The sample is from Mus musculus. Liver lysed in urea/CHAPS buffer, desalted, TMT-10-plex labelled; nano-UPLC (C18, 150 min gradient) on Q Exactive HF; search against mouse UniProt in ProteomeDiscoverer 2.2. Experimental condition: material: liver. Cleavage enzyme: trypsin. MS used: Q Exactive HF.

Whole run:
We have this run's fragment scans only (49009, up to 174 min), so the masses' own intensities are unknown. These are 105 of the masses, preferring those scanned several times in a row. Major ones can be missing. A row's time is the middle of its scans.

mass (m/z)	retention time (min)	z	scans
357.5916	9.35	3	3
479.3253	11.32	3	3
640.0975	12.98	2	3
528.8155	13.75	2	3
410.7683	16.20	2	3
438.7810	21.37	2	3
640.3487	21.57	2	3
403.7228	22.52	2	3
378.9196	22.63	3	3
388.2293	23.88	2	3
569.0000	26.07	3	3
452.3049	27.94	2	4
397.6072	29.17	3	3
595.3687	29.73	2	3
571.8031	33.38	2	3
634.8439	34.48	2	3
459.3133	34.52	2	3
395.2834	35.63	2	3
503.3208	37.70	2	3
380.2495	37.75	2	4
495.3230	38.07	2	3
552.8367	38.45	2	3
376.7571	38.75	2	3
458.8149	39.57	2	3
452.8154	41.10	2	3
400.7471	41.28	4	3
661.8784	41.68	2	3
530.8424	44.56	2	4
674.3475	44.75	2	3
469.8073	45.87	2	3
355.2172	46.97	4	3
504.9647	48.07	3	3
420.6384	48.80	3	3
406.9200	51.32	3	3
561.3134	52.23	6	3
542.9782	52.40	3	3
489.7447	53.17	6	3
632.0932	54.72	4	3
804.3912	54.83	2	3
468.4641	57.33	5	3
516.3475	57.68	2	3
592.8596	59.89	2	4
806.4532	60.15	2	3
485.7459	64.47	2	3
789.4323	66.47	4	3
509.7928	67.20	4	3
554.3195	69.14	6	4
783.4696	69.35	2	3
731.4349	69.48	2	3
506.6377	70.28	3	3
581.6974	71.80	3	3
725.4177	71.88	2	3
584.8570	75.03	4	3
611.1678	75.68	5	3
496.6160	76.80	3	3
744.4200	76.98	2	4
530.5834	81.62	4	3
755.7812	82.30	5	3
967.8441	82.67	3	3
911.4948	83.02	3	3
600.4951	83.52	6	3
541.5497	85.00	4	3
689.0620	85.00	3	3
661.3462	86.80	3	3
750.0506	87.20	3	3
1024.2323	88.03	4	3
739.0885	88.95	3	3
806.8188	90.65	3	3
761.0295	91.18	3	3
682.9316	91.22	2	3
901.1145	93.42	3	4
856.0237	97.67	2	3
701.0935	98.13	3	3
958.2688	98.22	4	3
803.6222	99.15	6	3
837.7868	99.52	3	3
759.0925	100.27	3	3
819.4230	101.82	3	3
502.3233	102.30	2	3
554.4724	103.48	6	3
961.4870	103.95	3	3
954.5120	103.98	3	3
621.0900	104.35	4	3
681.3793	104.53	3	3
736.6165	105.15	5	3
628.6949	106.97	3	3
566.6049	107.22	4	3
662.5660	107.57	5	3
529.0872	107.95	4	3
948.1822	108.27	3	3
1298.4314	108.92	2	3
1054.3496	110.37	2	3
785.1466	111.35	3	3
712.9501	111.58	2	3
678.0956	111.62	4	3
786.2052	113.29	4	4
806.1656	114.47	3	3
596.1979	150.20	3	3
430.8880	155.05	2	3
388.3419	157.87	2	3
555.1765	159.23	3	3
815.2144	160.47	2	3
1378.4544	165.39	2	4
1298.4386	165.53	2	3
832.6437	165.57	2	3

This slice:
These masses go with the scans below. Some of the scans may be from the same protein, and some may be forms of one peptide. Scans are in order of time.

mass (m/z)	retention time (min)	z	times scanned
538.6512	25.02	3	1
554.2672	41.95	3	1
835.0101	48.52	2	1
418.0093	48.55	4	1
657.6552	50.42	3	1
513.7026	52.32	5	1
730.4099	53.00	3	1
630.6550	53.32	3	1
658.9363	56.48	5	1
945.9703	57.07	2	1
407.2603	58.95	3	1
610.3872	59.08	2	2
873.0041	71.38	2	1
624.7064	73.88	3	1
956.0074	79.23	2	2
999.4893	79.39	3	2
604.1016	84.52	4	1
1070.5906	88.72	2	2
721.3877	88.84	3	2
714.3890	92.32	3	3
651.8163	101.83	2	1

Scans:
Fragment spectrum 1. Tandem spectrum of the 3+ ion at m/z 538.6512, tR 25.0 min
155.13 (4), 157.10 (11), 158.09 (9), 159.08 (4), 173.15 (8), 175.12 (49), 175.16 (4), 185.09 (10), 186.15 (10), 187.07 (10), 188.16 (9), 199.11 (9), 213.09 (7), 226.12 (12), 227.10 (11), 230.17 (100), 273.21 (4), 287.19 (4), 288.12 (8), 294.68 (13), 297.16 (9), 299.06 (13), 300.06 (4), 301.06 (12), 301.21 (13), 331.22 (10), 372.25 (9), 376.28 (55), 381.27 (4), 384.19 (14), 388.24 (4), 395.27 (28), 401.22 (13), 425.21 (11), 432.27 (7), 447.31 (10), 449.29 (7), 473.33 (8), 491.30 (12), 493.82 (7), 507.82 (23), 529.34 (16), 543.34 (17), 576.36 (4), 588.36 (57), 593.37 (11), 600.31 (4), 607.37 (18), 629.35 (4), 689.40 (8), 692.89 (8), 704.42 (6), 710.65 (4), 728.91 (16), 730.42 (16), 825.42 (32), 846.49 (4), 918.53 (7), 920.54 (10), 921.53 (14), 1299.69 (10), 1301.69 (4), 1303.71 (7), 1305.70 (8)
Fragment annotation: 158.09 is y1-17, 175.12 is y1, 230.17 is whole tag, 297.16 is PQA internal, 331.22 is b1, 384.19 is y3-17, 395.27 is b3^2+, 401.22 is y3, 425.21 is PQAQ internal, 432.27 is b2, 507.82 is b5^2+, 543.34 is b6^2+, 600.31 is y5, 607.37 is b7^2+, 825.42 is y7
Sequences that fit:
1) (+229.16)-TTK(+229.16)PQAQPER: secure, 99%
From: Ferrochelatase, mitochondrial (Fech, P22315)

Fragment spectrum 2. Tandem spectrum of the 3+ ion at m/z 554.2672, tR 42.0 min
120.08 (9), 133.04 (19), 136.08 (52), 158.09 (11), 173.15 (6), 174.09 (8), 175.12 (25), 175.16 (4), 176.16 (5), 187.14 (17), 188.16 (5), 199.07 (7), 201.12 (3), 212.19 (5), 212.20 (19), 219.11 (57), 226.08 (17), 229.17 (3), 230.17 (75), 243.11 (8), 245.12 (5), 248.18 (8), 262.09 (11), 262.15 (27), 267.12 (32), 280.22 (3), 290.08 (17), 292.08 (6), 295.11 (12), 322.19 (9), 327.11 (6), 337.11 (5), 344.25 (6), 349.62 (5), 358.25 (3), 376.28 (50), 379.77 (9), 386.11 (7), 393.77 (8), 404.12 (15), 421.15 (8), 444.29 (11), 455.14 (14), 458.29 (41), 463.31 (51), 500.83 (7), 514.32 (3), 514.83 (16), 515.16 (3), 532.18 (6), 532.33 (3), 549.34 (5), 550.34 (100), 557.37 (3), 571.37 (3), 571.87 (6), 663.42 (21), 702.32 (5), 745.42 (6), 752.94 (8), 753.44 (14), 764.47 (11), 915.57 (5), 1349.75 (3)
Fragment annotation: 133.04 is imm(C(cam)), 136.08 is imm(Y), 230.17 is whole tag, 267.12 is a2, 295.11 is b2, 376.28 is y1, 386.11 is C(+57.02)EN-18 internal, 404.12 is C(+57.02)EN internal, 455.14 is b3, 463.31 is y2, 532.18 is C(+57.02)ENQ internal, 532.33 is y3-18, 550.34 is y3, 663.42 is y4, 764.47 is y5
Sequences that fit:
1) YMC(+57.02)ENQATISSK(+229.16): secure, 99%
From: Albumin (Alb, P07724)

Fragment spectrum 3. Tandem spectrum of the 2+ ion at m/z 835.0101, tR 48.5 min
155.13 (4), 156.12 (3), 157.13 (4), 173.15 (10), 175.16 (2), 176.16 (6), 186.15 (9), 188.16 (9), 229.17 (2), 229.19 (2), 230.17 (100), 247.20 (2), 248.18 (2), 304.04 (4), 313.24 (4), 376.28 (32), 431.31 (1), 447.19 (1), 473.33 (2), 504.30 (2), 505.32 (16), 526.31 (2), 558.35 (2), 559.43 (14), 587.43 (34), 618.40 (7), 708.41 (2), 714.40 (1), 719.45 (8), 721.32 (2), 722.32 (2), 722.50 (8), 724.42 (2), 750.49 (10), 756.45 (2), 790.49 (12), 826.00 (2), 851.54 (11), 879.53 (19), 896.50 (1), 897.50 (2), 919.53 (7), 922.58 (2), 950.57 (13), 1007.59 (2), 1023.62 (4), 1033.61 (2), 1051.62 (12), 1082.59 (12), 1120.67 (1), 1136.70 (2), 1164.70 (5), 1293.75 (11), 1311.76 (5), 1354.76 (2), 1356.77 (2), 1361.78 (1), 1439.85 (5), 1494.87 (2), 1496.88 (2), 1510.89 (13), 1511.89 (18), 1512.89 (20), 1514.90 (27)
Fragment annotation: 230.17 is whole tag, 376.28 is y1, 505.32 is y2, 526.31 is b5^2+, 559.43 is a1, 587.43 is b1, 618.40 is y3, 719.45 is y4, 722.50 is a2, 750.49 is b2, 790.49 is y5, 826.00 is precursor-18^2+, 851.54 is a3, 879.53 is b3, 919.53 is y6, 922.58 is a4, 950.57 is b4, 1023.62 is a5, 1033.61 is b5-18, 1051.62 is b5, 1082.59 is y7, 1136.70 is a6, 1164.70 is b6, 1293.75 is b7
Sequences that fit:
1) (+229.16)-K(+229.16)YEATLEK(+229.16): secure, 99%
From: Albumin (Alb, P07724)

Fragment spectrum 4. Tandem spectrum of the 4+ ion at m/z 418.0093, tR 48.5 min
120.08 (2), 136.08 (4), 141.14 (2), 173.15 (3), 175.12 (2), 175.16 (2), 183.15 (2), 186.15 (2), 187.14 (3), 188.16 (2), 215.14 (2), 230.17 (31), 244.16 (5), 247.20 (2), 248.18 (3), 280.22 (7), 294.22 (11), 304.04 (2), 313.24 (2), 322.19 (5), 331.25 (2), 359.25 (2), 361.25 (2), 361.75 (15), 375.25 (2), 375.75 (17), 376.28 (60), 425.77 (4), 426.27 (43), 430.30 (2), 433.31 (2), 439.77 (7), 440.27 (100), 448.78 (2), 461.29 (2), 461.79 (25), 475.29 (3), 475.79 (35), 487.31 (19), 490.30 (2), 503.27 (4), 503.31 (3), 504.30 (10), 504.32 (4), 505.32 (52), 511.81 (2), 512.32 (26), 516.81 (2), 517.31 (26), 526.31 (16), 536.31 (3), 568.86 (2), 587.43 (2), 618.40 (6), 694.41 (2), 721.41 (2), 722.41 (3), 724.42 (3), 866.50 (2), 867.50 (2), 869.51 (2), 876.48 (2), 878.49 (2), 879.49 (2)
The same neutral mass as scan 3, at another charge and at about the same time. Shared peaks include that scan's b1, b5^2+, y1, y2 and y3.
Fragment annotation: 136.08 is imm(Y), 187.14 is TL-28 internal, 215.14 is TL internal, 230.17 is whole tag, 244.16 is y2-18^2+, 294.22 is b1^2+, 359.25 is y1-17, 375.75 is b2^2+, 376.28 is y1, 440.27 is b3^2+, 475.79 is b4^2+, 487.31 is y2-18, 505.32 is y2, 517.31 is b5-18^2+, 526.31 is b5^2+, 587.43 is b1, 618.40 is y3
Sequences that fit:
1) (+229.16)-K(+229.16)YEATLEK(+229.16): secure, 99%
From: Albumin (Alb, P07724)

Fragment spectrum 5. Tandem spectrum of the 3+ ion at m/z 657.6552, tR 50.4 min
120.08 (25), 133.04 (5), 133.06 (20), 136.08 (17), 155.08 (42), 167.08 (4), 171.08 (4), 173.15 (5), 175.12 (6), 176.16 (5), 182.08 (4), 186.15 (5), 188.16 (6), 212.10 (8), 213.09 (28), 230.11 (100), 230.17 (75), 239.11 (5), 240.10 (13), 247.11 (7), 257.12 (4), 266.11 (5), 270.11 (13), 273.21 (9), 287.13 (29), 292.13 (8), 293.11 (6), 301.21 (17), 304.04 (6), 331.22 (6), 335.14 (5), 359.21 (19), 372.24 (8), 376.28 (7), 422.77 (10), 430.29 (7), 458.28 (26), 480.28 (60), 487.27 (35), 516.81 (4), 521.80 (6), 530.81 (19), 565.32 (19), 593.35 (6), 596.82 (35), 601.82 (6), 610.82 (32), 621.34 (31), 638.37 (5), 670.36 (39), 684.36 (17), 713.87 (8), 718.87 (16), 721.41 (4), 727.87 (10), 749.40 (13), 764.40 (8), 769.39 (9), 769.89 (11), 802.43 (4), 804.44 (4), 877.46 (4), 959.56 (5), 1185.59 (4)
Fragment annotation: 120.08 is imm(F), 133.04 is imm(C(cam)), 133.06 is y1, 155.08 is GP internal, 212.10 is y2-18, 213.09 is y2-17, 230.11 is y2, 230.17 is whole tag, 270.11 is y3-17, 273.21 is a1, 287.13 is y3, 301.21 is b1, 372.24 is b2, 422.77 is b4^2+, 480.28 is b5^2+, 487.27 is b3, 521.80 is b6-18^2+, 530.81 is b6^2+, 601.82 is b7-18^2+, 610.82 is b7^2+, 684.36 is b8^2+, 718.87 is b9-18^2+, 727.87 is b9^2+, 769.39 is b10-18^2+, 769.89 is b10-18^2+ isotope, 959.56 is b5
Sequences that fit:
1) (+229.16)-AADK(+229.16)DTC(+57.02)FSTEGPN: secure, 99%
From: Albumin (Alb, P07724)

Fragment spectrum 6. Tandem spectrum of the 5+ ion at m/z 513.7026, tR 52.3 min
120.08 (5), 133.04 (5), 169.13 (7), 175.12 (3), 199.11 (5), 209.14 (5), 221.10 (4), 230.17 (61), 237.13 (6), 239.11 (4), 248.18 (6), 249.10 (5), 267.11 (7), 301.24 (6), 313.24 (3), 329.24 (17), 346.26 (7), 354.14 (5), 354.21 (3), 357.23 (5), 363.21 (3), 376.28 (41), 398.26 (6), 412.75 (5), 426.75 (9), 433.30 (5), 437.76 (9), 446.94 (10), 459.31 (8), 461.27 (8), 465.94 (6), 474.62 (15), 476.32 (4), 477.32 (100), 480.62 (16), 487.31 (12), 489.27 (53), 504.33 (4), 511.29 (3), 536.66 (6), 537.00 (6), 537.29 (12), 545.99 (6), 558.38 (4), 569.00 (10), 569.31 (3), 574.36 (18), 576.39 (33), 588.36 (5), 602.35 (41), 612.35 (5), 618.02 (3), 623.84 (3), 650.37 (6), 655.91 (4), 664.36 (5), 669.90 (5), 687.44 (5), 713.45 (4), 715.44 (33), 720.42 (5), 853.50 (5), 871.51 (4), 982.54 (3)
Fragment annotation: 133.04 is imm(C(cam)), 199.11 is TP internal, 209.14 is HV-28 internal, 230.17 is whole tag, 237.13 is HV internal, 239.11 is HE-28 internal, 249.10 is HE-18 internal, 267.11 is HE internal, 301.24 is a1, 329.24 is b1, 354.14 is SEH internal, 357.23 is y4^2+, 376.28 is y1, 426.75 is b5^2+, 446.94 is b7^3+, 459.31 is y2-18, 461.27 is a2, 477.32 is y2, 480.62 is b8^3+, 487.31 is EK(+229.16) internal, 489.27 is b2, 545.99 is b10^3+, 558.38 is y3-18, 574.36 is a3, 576.39 is y3, 588.36 is EK(+229.16)T internal, 602.35 is b3, 618.02 is b12^3+, 669.90 is b7^2+, 687.44 is a4, 713.45 is y4, 715.44 is b4, 720.42 is b8^2+
Sequences that fit:
1) (+229.16)-VC(+57.02)LLHEK(+229.16)TPVSEHVTK(+229.16): secure, 99%
From: Albumin (Alb, P07724)

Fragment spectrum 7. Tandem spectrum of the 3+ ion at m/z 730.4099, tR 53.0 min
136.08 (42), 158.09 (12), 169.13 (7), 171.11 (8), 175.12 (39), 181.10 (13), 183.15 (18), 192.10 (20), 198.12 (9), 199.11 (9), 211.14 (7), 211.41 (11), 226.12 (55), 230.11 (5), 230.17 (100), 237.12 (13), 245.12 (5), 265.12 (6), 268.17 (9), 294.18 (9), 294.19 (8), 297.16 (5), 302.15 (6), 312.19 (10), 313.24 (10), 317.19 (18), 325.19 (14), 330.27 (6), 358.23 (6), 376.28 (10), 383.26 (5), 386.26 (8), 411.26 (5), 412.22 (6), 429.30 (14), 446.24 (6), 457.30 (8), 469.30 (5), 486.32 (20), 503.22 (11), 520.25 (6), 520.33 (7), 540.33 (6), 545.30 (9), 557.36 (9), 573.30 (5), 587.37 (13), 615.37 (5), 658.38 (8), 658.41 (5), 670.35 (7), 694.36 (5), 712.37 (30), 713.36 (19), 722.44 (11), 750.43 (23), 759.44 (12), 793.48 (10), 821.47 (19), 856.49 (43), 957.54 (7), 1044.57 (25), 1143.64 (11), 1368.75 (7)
Fragment annotation: 136.08 is imm(Y), 158.09 is y1-17, 175.12 is y1, 230.17 is whole tag, 237.12 is a2, 265.12 is b2, 294.18 is PTL-18 internal, 297.16 is APQ internal, 312.19 is PTL internal, 317.19 is y3, 325.19 is PQV internal, 411.26 is PTLV internal, 412.22 is PQVS internal, 446.24 is y4, 545.30 is y5, 557.36 is QK(+229.16)A internal, 587.37 is TQK(+229.16) internal, 658.38 is y6, 658.41 is TQK(+229.16)A internal, 722.44 is a4, 750.43 is b4, 759.44 is y7, 793.48 is a5, 821.47 is b5, 856.49 is y8, 957.54 is y9, 1044.57 is y10, 1143.64 is y11, 1368.75 is y13
Sequences that fit:
1) YTQK(+229.16)APQVSTPTLVEAAR: secure, 99%
From: Albumin (Alb, P07724)

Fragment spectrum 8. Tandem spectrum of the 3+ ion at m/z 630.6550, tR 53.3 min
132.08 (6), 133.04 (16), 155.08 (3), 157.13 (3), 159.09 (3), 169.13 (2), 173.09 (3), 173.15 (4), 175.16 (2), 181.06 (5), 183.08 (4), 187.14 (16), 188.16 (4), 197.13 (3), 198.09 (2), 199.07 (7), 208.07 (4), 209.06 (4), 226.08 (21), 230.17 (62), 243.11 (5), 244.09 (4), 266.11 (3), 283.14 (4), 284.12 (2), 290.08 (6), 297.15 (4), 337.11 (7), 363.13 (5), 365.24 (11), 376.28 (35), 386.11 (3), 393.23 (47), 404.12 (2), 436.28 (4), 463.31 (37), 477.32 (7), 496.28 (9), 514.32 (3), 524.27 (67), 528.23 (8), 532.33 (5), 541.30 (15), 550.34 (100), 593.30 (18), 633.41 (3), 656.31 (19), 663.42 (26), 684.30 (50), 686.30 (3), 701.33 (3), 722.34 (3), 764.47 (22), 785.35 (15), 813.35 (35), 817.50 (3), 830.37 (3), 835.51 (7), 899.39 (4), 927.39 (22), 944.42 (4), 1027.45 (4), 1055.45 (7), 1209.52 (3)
Compared with scan 2, the neutral mass is about 229.16 Da heavier. Recurring here: that scan's y1, y2, y3, y4 and y5. Shifted by that mass: that scan's b2 to 524.27, b3 to 684.30.
Fragment annotation: 133.04 is imm(C(cam)), 155.08 is AT-18 internal, 173.09 is AT internal, 226.08 is EN-18 internal, 230.17 is whole tag, 243.11 is NQ internal, 244.09 is EN internal, 290.08 is C(+57.02)E internal, 365.24 is a1, 376.28 is y1, 386.11 is C(+57.02)EN-18 internal, 393.23 is b1, 404.12 is C(+57.02)EN internal, 463.31 is y2, 496.28 is a2, 524.27 is b2, 532.33 is y3-18, 550.34 is y3, 656.31 is a3, 663.42 is y4, 684.30 is b3, 764.47 is y5, 785.35 is a4, 813.35 is b4, 817.50 is y6-18, 835.51 is y6, 899.39 is a5, 927.39 is b5, 1027.45 is a6, 1055.45 is b6, 1209.52 is b8-18
Sequences that fit:
1) (+229.16)-YMC(+57.02)ENQATISSK(+229.16): secure, 99%
From: Albumin (Alb, P07724)

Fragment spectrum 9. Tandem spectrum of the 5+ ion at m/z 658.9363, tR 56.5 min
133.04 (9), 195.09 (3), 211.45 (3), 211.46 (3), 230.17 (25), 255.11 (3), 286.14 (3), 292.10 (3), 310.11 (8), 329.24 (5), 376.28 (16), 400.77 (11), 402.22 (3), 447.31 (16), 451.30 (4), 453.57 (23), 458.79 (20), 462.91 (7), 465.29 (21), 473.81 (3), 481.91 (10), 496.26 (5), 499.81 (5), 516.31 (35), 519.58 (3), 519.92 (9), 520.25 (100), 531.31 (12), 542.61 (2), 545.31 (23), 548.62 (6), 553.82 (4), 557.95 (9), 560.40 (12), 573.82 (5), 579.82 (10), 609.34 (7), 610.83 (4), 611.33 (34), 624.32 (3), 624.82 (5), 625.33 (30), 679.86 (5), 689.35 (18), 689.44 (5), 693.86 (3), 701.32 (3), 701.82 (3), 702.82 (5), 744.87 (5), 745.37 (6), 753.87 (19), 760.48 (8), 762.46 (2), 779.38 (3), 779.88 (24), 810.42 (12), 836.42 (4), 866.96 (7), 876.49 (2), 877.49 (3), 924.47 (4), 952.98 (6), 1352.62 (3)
Fragment annotation: 133.04 is imm(C(cam)), 195.09 is HG internal, 230.17 is whole tag, 286.14 is GDL internal, 310.11 is HGD internal, 329.24 is b1, 376.28 is y1, 400.77 is b3^2+, 447.31 is y2, 458.79 is y6^2+, 462.91 is b7^3+, 465.29 is b4^2+, 481.91 is b8^3+, 516.31 is y7^2+, 520.25 is b9^3+, 545.31 is b5^2+, 557.95 is b10^3+, 560.40 is y3, 573.82 is y8^2+, 609.34 is y9^2+, 625.33 is b6^2+, 689.35 is y10^2+, 689.44 is y4, 693.86 is b7^2+, 744.87 is y11-18^2+, 745.37 is y11-18^2+ isotope, 753.87 is y11^2+, 760.48 is y5, 779.88 is b9^2+, 810.42 is y12^2+, 836.42 is b10^2+, 866.96 is y13^2+, 924.47 is y14^2+, 952.98 is y15^2+
Sequences that fit:
1) (+229.16)-VNK(+229.16)EC(+57.02)C(+57.02)HGDLLEC(+57.02)ADDRAELAK(+229.16): secure, 99%
From: Albumin (Alb, P07724)

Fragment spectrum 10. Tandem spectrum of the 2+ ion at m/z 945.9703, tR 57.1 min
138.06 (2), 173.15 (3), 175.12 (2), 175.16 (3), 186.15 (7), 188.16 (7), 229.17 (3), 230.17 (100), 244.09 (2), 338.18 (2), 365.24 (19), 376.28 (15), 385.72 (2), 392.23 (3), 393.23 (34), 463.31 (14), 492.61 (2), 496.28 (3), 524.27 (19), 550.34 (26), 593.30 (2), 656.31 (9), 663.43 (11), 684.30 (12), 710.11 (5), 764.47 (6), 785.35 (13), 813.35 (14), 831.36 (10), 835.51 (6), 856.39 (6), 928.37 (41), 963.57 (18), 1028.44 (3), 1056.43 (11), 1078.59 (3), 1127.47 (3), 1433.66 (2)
Against scan 8, this peptide measures about 0.98 Da heavier. Shared peaks include scan 8's b3, b4, y1, y2, y3, y4, y5 and y6. Shifted by that mass: that scan's b5 to 928.37, b6 to 1056.43.
Fragment annotation: 230.17 is whole tag, 244.09 is N(+0.98)Q internal, 365.24 is a1, 376.28 is y1, 393.23 is b1, 463.31 is y2, 496.28 is a2, 524.27 is b2, 550.34 is y3, 656.31 is a3, 663.43 is y4, 684.30 is b3, 764.47 is y5, 785.35 is a4, 813.35 is b4, 835.51 is y6, 928.37 is b5, 963.57 is y7, 1028.44 is a6, 1056.43 is b6, 1078.59 is y8, 1127.47 is b7
Sequences that fit:
1) (+229.16)-YMC(+57.02)EN(+0.98)QATISSK(+229.16): secure, 99%
From: Albumin (Alb, P07724)

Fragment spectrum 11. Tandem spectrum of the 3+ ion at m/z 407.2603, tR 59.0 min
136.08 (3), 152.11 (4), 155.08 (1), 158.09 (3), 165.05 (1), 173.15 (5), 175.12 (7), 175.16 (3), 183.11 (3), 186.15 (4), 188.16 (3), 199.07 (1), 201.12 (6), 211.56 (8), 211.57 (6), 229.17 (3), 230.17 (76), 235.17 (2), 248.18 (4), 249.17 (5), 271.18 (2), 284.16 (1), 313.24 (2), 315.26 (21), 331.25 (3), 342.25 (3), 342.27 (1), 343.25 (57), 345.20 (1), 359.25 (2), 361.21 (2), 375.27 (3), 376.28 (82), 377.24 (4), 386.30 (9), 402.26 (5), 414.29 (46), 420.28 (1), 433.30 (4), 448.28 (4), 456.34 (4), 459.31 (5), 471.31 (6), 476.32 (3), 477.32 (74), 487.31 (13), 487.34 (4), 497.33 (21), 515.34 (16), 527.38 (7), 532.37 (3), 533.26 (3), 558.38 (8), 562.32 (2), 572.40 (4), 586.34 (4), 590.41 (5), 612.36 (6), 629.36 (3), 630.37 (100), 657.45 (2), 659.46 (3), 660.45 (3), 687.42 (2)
Fragment annotation: 230.17 is whole tag, 315.26 is a1, 343.25 is b1, 359.25 is y1-17, 376.28 is y1, 386.30 is a2, 414.29 is b2, 459.31 is y2-18, 477.32 is y2, 487.34 is a3, 497.33 is b3-18, 515.34 is b3, 572.40 is y3-18, 590.41 is y3, 612.36 is b4-18, 630.37 is b4, 687.42 is y4-18
Sequences that fit:
1) (+229.16)-LATDLTK(+229.16): secure, 99%
From: Albumin (Alb, P07724)

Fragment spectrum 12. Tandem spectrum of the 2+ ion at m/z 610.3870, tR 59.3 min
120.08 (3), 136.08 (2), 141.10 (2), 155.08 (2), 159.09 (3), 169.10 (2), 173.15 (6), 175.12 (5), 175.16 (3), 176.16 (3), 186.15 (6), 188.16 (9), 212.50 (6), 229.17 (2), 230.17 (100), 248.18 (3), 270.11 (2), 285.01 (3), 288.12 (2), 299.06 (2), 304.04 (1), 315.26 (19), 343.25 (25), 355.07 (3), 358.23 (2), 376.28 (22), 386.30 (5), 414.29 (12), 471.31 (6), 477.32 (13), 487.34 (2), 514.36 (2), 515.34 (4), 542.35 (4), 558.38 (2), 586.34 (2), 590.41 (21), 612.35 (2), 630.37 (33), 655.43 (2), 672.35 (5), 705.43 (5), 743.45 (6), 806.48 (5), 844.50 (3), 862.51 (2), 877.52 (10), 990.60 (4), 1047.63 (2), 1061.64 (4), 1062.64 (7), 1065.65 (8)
Same neutral mass as scan 11, in a different charge state and at about the same time. Shared peaks include scan 11's b1, b2, b3, b4, y1, y2 and y3.
Fragment annotation: 230.17 is whole tag, 270.11 is ATD-18 internal, 288.12 is ATD internal, 315.26 is a1, 343.25 is b1, 376.28 is y1, 386.30 is a2, 414.29 is b2, 477.32 is y2, 487.34 is a3, 515.34 is b3, 590.41 is y3, 612.35 is b4-18, 630.37 is b4, 705.43 is y4, 743.45 is b5, 806.48 is y5, 844.50 is b6, 877.52 is y6
Sequences that fit:
1) (+229.16)-LATDLTK(+229.16): secure, 99%
From: Albumin (Alb, P07724)

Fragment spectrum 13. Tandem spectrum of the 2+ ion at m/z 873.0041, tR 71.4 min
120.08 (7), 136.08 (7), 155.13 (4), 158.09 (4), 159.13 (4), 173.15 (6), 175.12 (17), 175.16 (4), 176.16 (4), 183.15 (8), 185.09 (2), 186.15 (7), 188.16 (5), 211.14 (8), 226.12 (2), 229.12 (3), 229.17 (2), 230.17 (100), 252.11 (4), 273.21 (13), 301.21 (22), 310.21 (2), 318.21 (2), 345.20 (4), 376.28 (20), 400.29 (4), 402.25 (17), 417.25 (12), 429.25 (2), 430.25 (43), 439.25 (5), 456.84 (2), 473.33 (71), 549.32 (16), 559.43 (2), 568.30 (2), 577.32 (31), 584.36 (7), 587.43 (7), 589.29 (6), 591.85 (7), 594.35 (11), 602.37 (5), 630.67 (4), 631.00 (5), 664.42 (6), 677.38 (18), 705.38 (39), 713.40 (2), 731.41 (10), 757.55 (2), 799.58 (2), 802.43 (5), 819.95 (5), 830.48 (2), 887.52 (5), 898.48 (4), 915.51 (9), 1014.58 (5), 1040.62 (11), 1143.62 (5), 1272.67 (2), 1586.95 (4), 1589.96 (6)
Fragment annotation: 120.08 is imm(F), 183.15 is PL-28 internal, 211.14 is PL internal, 226.12 is QP internal, 229.12 is VE internal, 230.17 is whole tag, 273.21 is a1, 301.21 is b1, 310.21 is PLV internal, 376.28 is y1, 402.25 is a2, 430.25 is b2, 439.25 is PLVE internal, 473.33 is y2, 549.32 is a3, 568.30 is PLVEE internal, 577.32 is b3, 584.36 is y3-18, 602.37 is y3, 677.38 is a4, 705.38 is b4, 713.40 is y4-18, 731.41 is y4, 802.43 is b5, 830.48 is y5, 887.52 is a6, 898.48 is b6-17, 915.51 is b6, 1014.58 is b7, 1040.62 is y7, 1143.62 is b8, 1272.67 is b9
Sequences that fit:
1) (+229.16)-AEFQPLVEEPK(+229.16): probable, 90%
From: Albumin (Alb, P07724)

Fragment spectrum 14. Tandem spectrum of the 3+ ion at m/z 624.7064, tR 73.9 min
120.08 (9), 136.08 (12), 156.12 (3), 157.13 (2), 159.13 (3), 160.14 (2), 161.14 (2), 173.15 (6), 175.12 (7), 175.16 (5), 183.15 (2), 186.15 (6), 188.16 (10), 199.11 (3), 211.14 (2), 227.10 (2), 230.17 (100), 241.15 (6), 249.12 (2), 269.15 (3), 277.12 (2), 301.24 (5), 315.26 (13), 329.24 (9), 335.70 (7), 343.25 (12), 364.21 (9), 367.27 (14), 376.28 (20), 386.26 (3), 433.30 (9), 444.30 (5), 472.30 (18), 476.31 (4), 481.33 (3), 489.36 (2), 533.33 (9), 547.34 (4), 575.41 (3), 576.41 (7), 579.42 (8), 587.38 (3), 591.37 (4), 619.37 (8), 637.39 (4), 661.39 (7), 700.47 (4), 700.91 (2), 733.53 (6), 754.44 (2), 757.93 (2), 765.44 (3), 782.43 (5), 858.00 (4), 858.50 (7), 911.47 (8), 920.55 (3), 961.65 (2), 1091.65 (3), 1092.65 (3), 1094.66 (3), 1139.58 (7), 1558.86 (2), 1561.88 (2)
Fragment annotation: 120.08 is imm(F), 136.08 is imm(Y), 230.17 is whole tag, 315.26 is a1, 343.25 is b1, 367.27 is y2^2+, 376.28 is y1, 444.30 is a2, 472.30 is b2, 481.33 is y4^2+, 591.37 is a3, 619.37 is b3, 700.91 is y7^2+, 733.53 is y2, 754.44 is a4, 765.44 is y8^2+, 782.43 is b4, 911.47 is b5, 961.65 is y4, 1139.58 is b7
Sequences that fit:
1) (+229.16)-IEFYELDK(+229.16)K(+229.16): secure, 99%
From: Phosphomannomutase 2 (Pmm2, Q9Z2M7)

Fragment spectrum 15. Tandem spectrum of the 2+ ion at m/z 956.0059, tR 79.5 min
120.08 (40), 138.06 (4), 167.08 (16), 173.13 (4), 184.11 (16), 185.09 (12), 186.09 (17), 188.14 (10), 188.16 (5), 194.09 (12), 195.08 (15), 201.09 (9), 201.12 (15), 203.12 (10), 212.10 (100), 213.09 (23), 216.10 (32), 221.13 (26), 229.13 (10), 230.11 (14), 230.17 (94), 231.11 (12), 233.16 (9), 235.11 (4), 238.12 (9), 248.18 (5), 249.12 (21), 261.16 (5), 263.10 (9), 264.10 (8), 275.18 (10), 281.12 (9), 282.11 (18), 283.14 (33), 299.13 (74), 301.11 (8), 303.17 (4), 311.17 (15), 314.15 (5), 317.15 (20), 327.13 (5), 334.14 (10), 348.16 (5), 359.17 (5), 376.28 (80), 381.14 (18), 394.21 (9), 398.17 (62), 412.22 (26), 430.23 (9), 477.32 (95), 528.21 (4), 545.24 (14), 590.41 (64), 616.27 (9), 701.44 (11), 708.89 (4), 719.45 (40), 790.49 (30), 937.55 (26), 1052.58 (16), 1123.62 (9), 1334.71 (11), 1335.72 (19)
Fragment annotation: 120.08 is imm(F), 173.13 is a2, 201.12 is b2, 230.17 is whole tag, 283.14 is PNA internal, 299.13 is SQT-18 internal, 301.11 is NAD internal, 311.17 is b3-18, 317.15 is SQT internal, 334.14 is ADF internal, 348.16 is FAE internal, 359.17 is FPN internal, 376.28 is y1, 398.17 is PNAD internal, 412.22 is b4-18, 430.23 is b4, 477.32 is y2, 545.24 is PNADF internal, 590.41 is y3, 616.27 is PNADFA internal, 701.44 is y4-18, 719.45 is y4, 790.49 is y5, 937.55 is y6, 1052.58 is y7, 1123.62 is y8, 1334.71 is y10
Sequences that fit:
1) LSQTFPNADFAEITK(+229.16): secure, 99%
From: Albumin (Alb, P07724)

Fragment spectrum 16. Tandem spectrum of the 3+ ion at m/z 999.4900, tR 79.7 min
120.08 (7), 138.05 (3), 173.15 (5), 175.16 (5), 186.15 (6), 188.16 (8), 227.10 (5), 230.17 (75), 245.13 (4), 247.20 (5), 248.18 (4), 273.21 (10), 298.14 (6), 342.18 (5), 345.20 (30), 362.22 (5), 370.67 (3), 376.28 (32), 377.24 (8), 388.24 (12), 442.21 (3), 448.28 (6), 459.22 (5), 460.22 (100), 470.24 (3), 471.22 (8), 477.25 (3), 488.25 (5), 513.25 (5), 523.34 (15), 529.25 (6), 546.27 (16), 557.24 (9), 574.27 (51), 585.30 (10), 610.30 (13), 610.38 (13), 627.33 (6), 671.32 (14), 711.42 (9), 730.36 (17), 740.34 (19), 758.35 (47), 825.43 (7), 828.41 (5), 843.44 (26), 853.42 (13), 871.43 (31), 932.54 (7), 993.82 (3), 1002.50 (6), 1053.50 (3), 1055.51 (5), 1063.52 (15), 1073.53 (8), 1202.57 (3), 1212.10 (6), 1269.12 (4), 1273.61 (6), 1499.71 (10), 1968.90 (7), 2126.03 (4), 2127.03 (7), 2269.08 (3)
Fragment annotation: 120.08 is imm(F), 227.10 is PE internal, 230.17 is whole tag, 245.13 is PF internal, 298.14 is PEA internal, 342.18 is PPF internal, 345.20 is b1, 376.28 is y1, 442.21 is b2-18, 460.22 is b2, 471.22 is PPFE internal, 523.34 is y2, 546.27 is a3, 557.24 is b3-17, 574.27 is b3, 610.38 is y3, 627.33 is PPFER internal, 671.32 is b4, 711.42 is y4, 730.36 is a5, 740.34 is b5-18, 758.35 is b5, 828.41 is y12^2+, 843.44 is a6, 853.42 is b6-18, 871.43 is b6, 993.82 is precursor-17^3+, 1002.50 is y6, 1063.52 is b17^2+, 1073.53 is y7, 1202.57 is y8, 1212.10 is y19^2+, 1269.12 is y20^2+, 1273.61 is y9, 1499.71 is y11
Sequences that fit:
1) (+229.16)-DDNPSLPPFERPEAEAMC(+57.02)TSFK(+229.16): secure, 99%
From: Albumin (Alb, P07724)

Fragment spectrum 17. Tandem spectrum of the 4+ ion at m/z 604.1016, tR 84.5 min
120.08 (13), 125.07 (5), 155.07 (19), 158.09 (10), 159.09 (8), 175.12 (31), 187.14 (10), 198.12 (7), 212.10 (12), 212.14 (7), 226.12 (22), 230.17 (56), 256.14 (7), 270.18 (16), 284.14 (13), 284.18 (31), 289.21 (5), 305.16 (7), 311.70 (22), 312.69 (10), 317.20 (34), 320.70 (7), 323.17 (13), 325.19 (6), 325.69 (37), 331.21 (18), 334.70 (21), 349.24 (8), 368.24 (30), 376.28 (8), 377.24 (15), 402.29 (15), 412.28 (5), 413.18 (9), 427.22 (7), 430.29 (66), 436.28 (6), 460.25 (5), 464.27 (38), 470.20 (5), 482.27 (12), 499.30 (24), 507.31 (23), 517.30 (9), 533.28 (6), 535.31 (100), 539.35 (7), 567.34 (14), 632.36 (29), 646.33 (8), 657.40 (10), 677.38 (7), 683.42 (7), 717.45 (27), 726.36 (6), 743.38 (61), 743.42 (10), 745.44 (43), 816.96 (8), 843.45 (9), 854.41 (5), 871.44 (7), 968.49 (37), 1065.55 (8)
Fragment annotation: 120.08 is imm(F), 158.09 is y1-17, 175.12 is y1, 230.17 is whole tag, 284.18 is b3^2+, 289.21 is a1, 317.20 is b1, 325.19 is IPN internal, 325.69 is b4-18^2+, 334.70 is b4^2+, 402.29 is a2, 412.28 is b2-18, 430.29 is b2, 482.27 is y4-17, 499.30 is y4, 539.35 is a3, 567.34 is b3, 657.40 is y9^2+, 677.38 is FGDK(+229.16) internal, 683.42 is y6, 743.42 is y11^2+, 816.96 is y12^2+, 843.45 is y7
Sequences that fit:
1) (+229.16)-SLHTLFGDK(+229.16)LC(+57.02)AIPNLR: secure, 99%
From: Albumin (Alb, P07724)
Apparently also in the isolation window: (+229.16)-FSAPLPPQPWEGVR, 3+, precursor 604.00. Ions: 331.21 is y3, 460.25 is y4, 464.27 is b2, 535.31 is b3, 632.36 is b4, 646.33 is y5, 743.38 is y6, 745.44 is b5, 871.44 is y7, 968.49 is y8, 1065.55 is y9

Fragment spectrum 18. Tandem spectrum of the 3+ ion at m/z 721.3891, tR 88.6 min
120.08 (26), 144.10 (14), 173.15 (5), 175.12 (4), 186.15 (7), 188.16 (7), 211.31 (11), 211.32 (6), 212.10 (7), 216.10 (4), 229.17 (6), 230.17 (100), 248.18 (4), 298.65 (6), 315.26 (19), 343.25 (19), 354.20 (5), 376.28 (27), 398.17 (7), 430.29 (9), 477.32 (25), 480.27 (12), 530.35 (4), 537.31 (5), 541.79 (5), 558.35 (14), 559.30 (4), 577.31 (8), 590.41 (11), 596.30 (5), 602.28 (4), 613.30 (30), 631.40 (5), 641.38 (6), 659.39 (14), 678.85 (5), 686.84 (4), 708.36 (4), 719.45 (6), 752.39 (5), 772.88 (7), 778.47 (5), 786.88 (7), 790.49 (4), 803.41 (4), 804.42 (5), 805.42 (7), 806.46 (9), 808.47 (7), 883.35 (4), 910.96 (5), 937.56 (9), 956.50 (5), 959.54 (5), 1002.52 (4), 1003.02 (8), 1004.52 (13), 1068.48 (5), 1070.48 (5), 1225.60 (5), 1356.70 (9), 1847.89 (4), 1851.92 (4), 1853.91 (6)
Compared with scan 15, the neutral mass is about 251.15 Da heavier. The peaks in common include scan 15's y1, y2, y3, y4, y5 and y6.
Fragment annotation: 120.08 is imm(F), 230.17 is whole tag, 315.26 is a1, 343.25 is b1, 376.28 is y1, 430.29 is b2, 477.32 is y2, 530.35 is a3, 558.35 is b3, 590.41 is y3, 631.40 is a4, 641.38 is b4-18, 659.39 is b4, 678.85 is y10^2+, 719.45 is y4, 752.39 is y11^2+, 778.47 is a5, 790.49 is y5, 806.46 is b5, 937.56 is y6, 1225.60 is b9, 1356.70 is y10
Sequences that fit:
1) (+229.16)-LSQTFPNADFAEITK(+229.16) with a sodium ion in place of a proton (+21.982 Da) (unlocalised): probable, 90%
From: Albumin (Alb, P07724)

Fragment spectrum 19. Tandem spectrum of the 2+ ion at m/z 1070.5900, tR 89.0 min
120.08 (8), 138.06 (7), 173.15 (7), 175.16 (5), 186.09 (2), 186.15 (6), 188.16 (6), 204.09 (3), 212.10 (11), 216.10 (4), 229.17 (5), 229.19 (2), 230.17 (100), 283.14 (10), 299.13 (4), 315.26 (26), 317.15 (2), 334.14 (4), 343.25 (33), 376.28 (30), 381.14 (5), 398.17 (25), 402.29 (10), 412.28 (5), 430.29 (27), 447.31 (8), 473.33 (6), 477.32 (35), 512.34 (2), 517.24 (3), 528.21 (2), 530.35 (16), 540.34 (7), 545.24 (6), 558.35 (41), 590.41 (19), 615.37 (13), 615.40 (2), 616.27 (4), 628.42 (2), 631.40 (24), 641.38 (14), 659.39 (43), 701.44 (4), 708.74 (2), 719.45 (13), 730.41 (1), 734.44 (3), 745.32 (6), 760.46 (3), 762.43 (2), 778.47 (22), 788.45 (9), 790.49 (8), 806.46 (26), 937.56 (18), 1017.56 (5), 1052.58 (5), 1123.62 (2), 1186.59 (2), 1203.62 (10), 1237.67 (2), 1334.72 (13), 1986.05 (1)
Relative to scan 15, this peptide measures about 229.17 Da heavier. Shared peaks include scan 15's y2, y3, y4, y5, y6, y7, y8 and y10. Shifted by that mass: scan 15's b2 to 430.29, b4 to 659.39.
Fragment annotation: 120.08 is imm(F), 186.09 is NA internal, 212.10 is PN internal, 216.10 is SQ internal, 230.17 is whole tag, 283.14 is PNA internal, 299.13 is SQT-18 internal, 315.26 is a1, 317.15 is SQT internal, 334.14 is ADF internal, 343.25 is b1, 376.28 is y1, 398.17 is PNAD internal, 402.29 is a2, 412.28 is b2-18, 430.29 is b2, 477.32 is y2, 530.35 is a3, 540.34 is b3-18, 545.24 is PNADF internal, 558.35 is b3, 590.41 is y3, 616.27 is PNADFA internal, 631.40 is a4, 641.38 is b4-18, 659.39 is b4, 701.44 is y4-18, 719.45 is y4, 778.47 is a5, 788.45 is b5-18, 790.49 is y5, 806.46 is b5, 937.56 is y6, 1017.56 is b7, 1052.58 is y7, 1123.62 is y8, 1186.59 is b9-17, 1203.62 is b9, 1237.67 is y9, 1334.72 is y10
Sequences that fit:
1) (+229.16)-LSQTFPNADFAEITK(+229.16): secure, 99%
From: Albumin (Alb, P07724)

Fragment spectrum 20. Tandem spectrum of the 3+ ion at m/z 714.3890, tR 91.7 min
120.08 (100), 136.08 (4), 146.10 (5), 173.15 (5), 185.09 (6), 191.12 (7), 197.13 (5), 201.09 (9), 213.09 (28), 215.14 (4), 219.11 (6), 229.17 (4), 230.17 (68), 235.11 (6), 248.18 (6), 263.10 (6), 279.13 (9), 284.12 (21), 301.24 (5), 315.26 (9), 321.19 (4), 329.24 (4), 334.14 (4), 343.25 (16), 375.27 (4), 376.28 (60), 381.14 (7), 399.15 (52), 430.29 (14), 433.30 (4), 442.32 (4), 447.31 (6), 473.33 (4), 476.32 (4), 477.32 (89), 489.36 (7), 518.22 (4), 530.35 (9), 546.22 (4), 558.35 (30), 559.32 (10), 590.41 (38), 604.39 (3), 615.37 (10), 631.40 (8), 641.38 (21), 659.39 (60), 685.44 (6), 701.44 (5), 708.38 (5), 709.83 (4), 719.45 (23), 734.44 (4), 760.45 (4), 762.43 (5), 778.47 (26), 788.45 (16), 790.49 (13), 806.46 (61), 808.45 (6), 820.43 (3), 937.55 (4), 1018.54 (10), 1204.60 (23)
Against scan 19, the neutral mass is about 0.98 Da heavier. Shared peaks include that scan's b4, b5, y1, y2, y3, y4, y5 and y6. Moved by the same mass: that scan's b7 to 1018.54, b9 to 1204.60.
Fragment annotation: 120.08 is imm(F), 185.09 is PN(+0.98)-28 internal, 191.12 is FA-28 internal, 197.13 is IT-18 internal, 201.09 is AE internal, 213.09 is PN(+0.98) internal, 215.14 is IT internal, 219.11 is FA internal, 230.17 is whole tag, 235.11 is DF-28 internal, 263.10 is DF internal, 284.12 is PN(+0.98)A internal, 315.26 is a1, 334.14 is ADF internal, 343.25 is b1, 376.28 is y1, 399.15 is PN(+0.98)AD internal, 430.29 is b2, 477.32 is y2, 530.35 is a3, 546.22 is PN(+0.98)ADF internal, 558.35 is b3, 590.41 is y3, 631.40 is a4, 641.38 is b4-18, 659.39 is b4, 701.44 is y4-18, 719.45 is y4, 778.47 is a5, 788.45 is b5-18, 790.49 is y5, 806.46 is b5, 937.55 is y6, 1018.54 is b7, 1204.60 is b9
Sequences that fit:
1) (+229.16)-LSQTFPN(+0.98)ADFAEITK(+229.16): secure, 98%
From: Albumin (Alb, P07724)

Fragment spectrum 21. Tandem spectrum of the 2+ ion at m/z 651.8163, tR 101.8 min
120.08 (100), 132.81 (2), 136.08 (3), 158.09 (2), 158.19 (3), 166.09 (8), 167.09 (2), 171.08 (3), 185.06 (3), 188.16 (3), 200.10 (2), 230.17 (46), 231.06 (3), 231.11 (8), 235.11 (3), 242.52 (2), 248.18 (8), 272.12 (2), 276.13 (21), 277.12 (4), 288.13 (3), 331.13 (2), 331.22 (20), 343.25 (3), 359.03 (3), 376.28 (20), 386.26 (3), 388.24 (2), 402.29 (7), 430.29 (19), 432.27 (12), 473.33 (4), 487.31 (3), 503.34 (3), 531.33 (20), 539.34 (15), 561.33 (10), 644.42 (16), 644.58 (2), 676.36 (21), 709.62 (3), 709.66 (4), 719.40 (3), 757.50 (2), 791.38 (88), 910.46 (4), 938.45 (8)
Fragment annotation: 120.08 is imm(F), 166.09 is y1, 200.10 is AQ internal, 230.17 is whole tag, 231.06 is DD internal, 276.13 is y2-18, 277.12 is y2-17, 331.22 is b1, 402.29 is a2, 430.29 is b2, 561.33 is b3, 676.36 is b4, 791.38 is b5, 910.46 is a6, 938.45 is b6
Sequences that fit:
1) (+229.16)-TVMDDFAQF: secure, 99%
From: Albumin (Alb, P07724)

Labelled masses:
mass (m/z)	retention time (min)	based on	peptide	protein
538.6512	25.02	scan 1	(+229.16)-TTK(+229.16)PQAQPER	Fech
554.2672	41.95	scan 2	YMC(+57.02)ENQATISSK(+229.16)	Alb
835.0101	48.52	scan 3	(+229.16)-K(+229.16)YEATLEK(+229.16)	Alb
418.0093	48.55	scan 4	(+229.16)-K(+229.16)YEATLEK(+229.16)	Alb
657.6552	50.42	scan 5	(+229.16)-AADK(+229.16)DTC(+57.02)FSTEGPN	Alb
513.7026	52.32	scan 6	(+229.16)-VC(+57.02)LLHEK(+229.16)TPVSEHVTK(+229.16)	Alb
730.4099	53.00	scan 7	YTQK(+229.16)APQVSTPTLVEAAR	Alb
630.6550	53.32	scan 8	(+229.16)-YMC(+57.02)ENQATISSK(+229.16)	Alb
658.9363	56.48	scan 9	(+229.16)-VNK(+229.16)EC(+57.02)C(+57.02)HGDLLEC(+57.02)ADDRAELAK(+229.16)	Alb
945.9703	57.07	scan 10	(+229.16)-YMC(+57.02)EN(+0.98)QATISSK(+229.16)	Alb
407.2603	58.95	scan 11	(+229.16)-LATDLTK(+229.16)	Alb
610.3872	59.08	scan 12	(+229.16)-LATDLTK(+229.16)	Alb
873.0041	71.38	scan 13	(+229.16)-AEFQPLVEEPK(+229.16)	Alb
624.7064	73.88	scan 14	(+229.16)-IEFYELDK(+229.16)K(+229.16)	Pmm2
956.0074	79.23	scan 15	LSQTFPNADFAEITK(+229.16)	Alb
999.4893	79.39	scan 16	(+229.16)-DDNPSLPPFERPEAEAMC(+57.02)TSFK(+229.16)	Alb
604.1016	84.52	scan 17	(+229.16)-SLHTLFGDK(+229.16)LC(+57.02)AIPNLR	Alb
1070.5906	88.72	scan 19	(+229.16)-LSQTFPNADFAEITK(+229.16)	Alb
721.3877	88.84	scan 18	(+229.16)-LSQTFPNADFAEITK(+229.16) with a sodium ion in place of a proton (+21.982 Da) (unlocalised)	Alb
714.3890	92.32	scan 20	(+229.16)-LSQTFPN(+0.98)ADFAEITK(+229.16)	Alb
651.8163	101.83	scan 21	(+229.16)-TVMDDFAQF	Alb

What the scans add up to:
- Scans 2, 3, 4, 5, 6, 7, 8, 9, 10, 11, 12, 13, 15, 16, 17, 18, 19, 20 and 21: 12 peptides of Albumin (Alb, P07724). These scans cover residues 89-105, 131-152, 243-298, 376-383, 399-409, 435-452, 484-499, 570-578 and 585-598 of its 608 residues.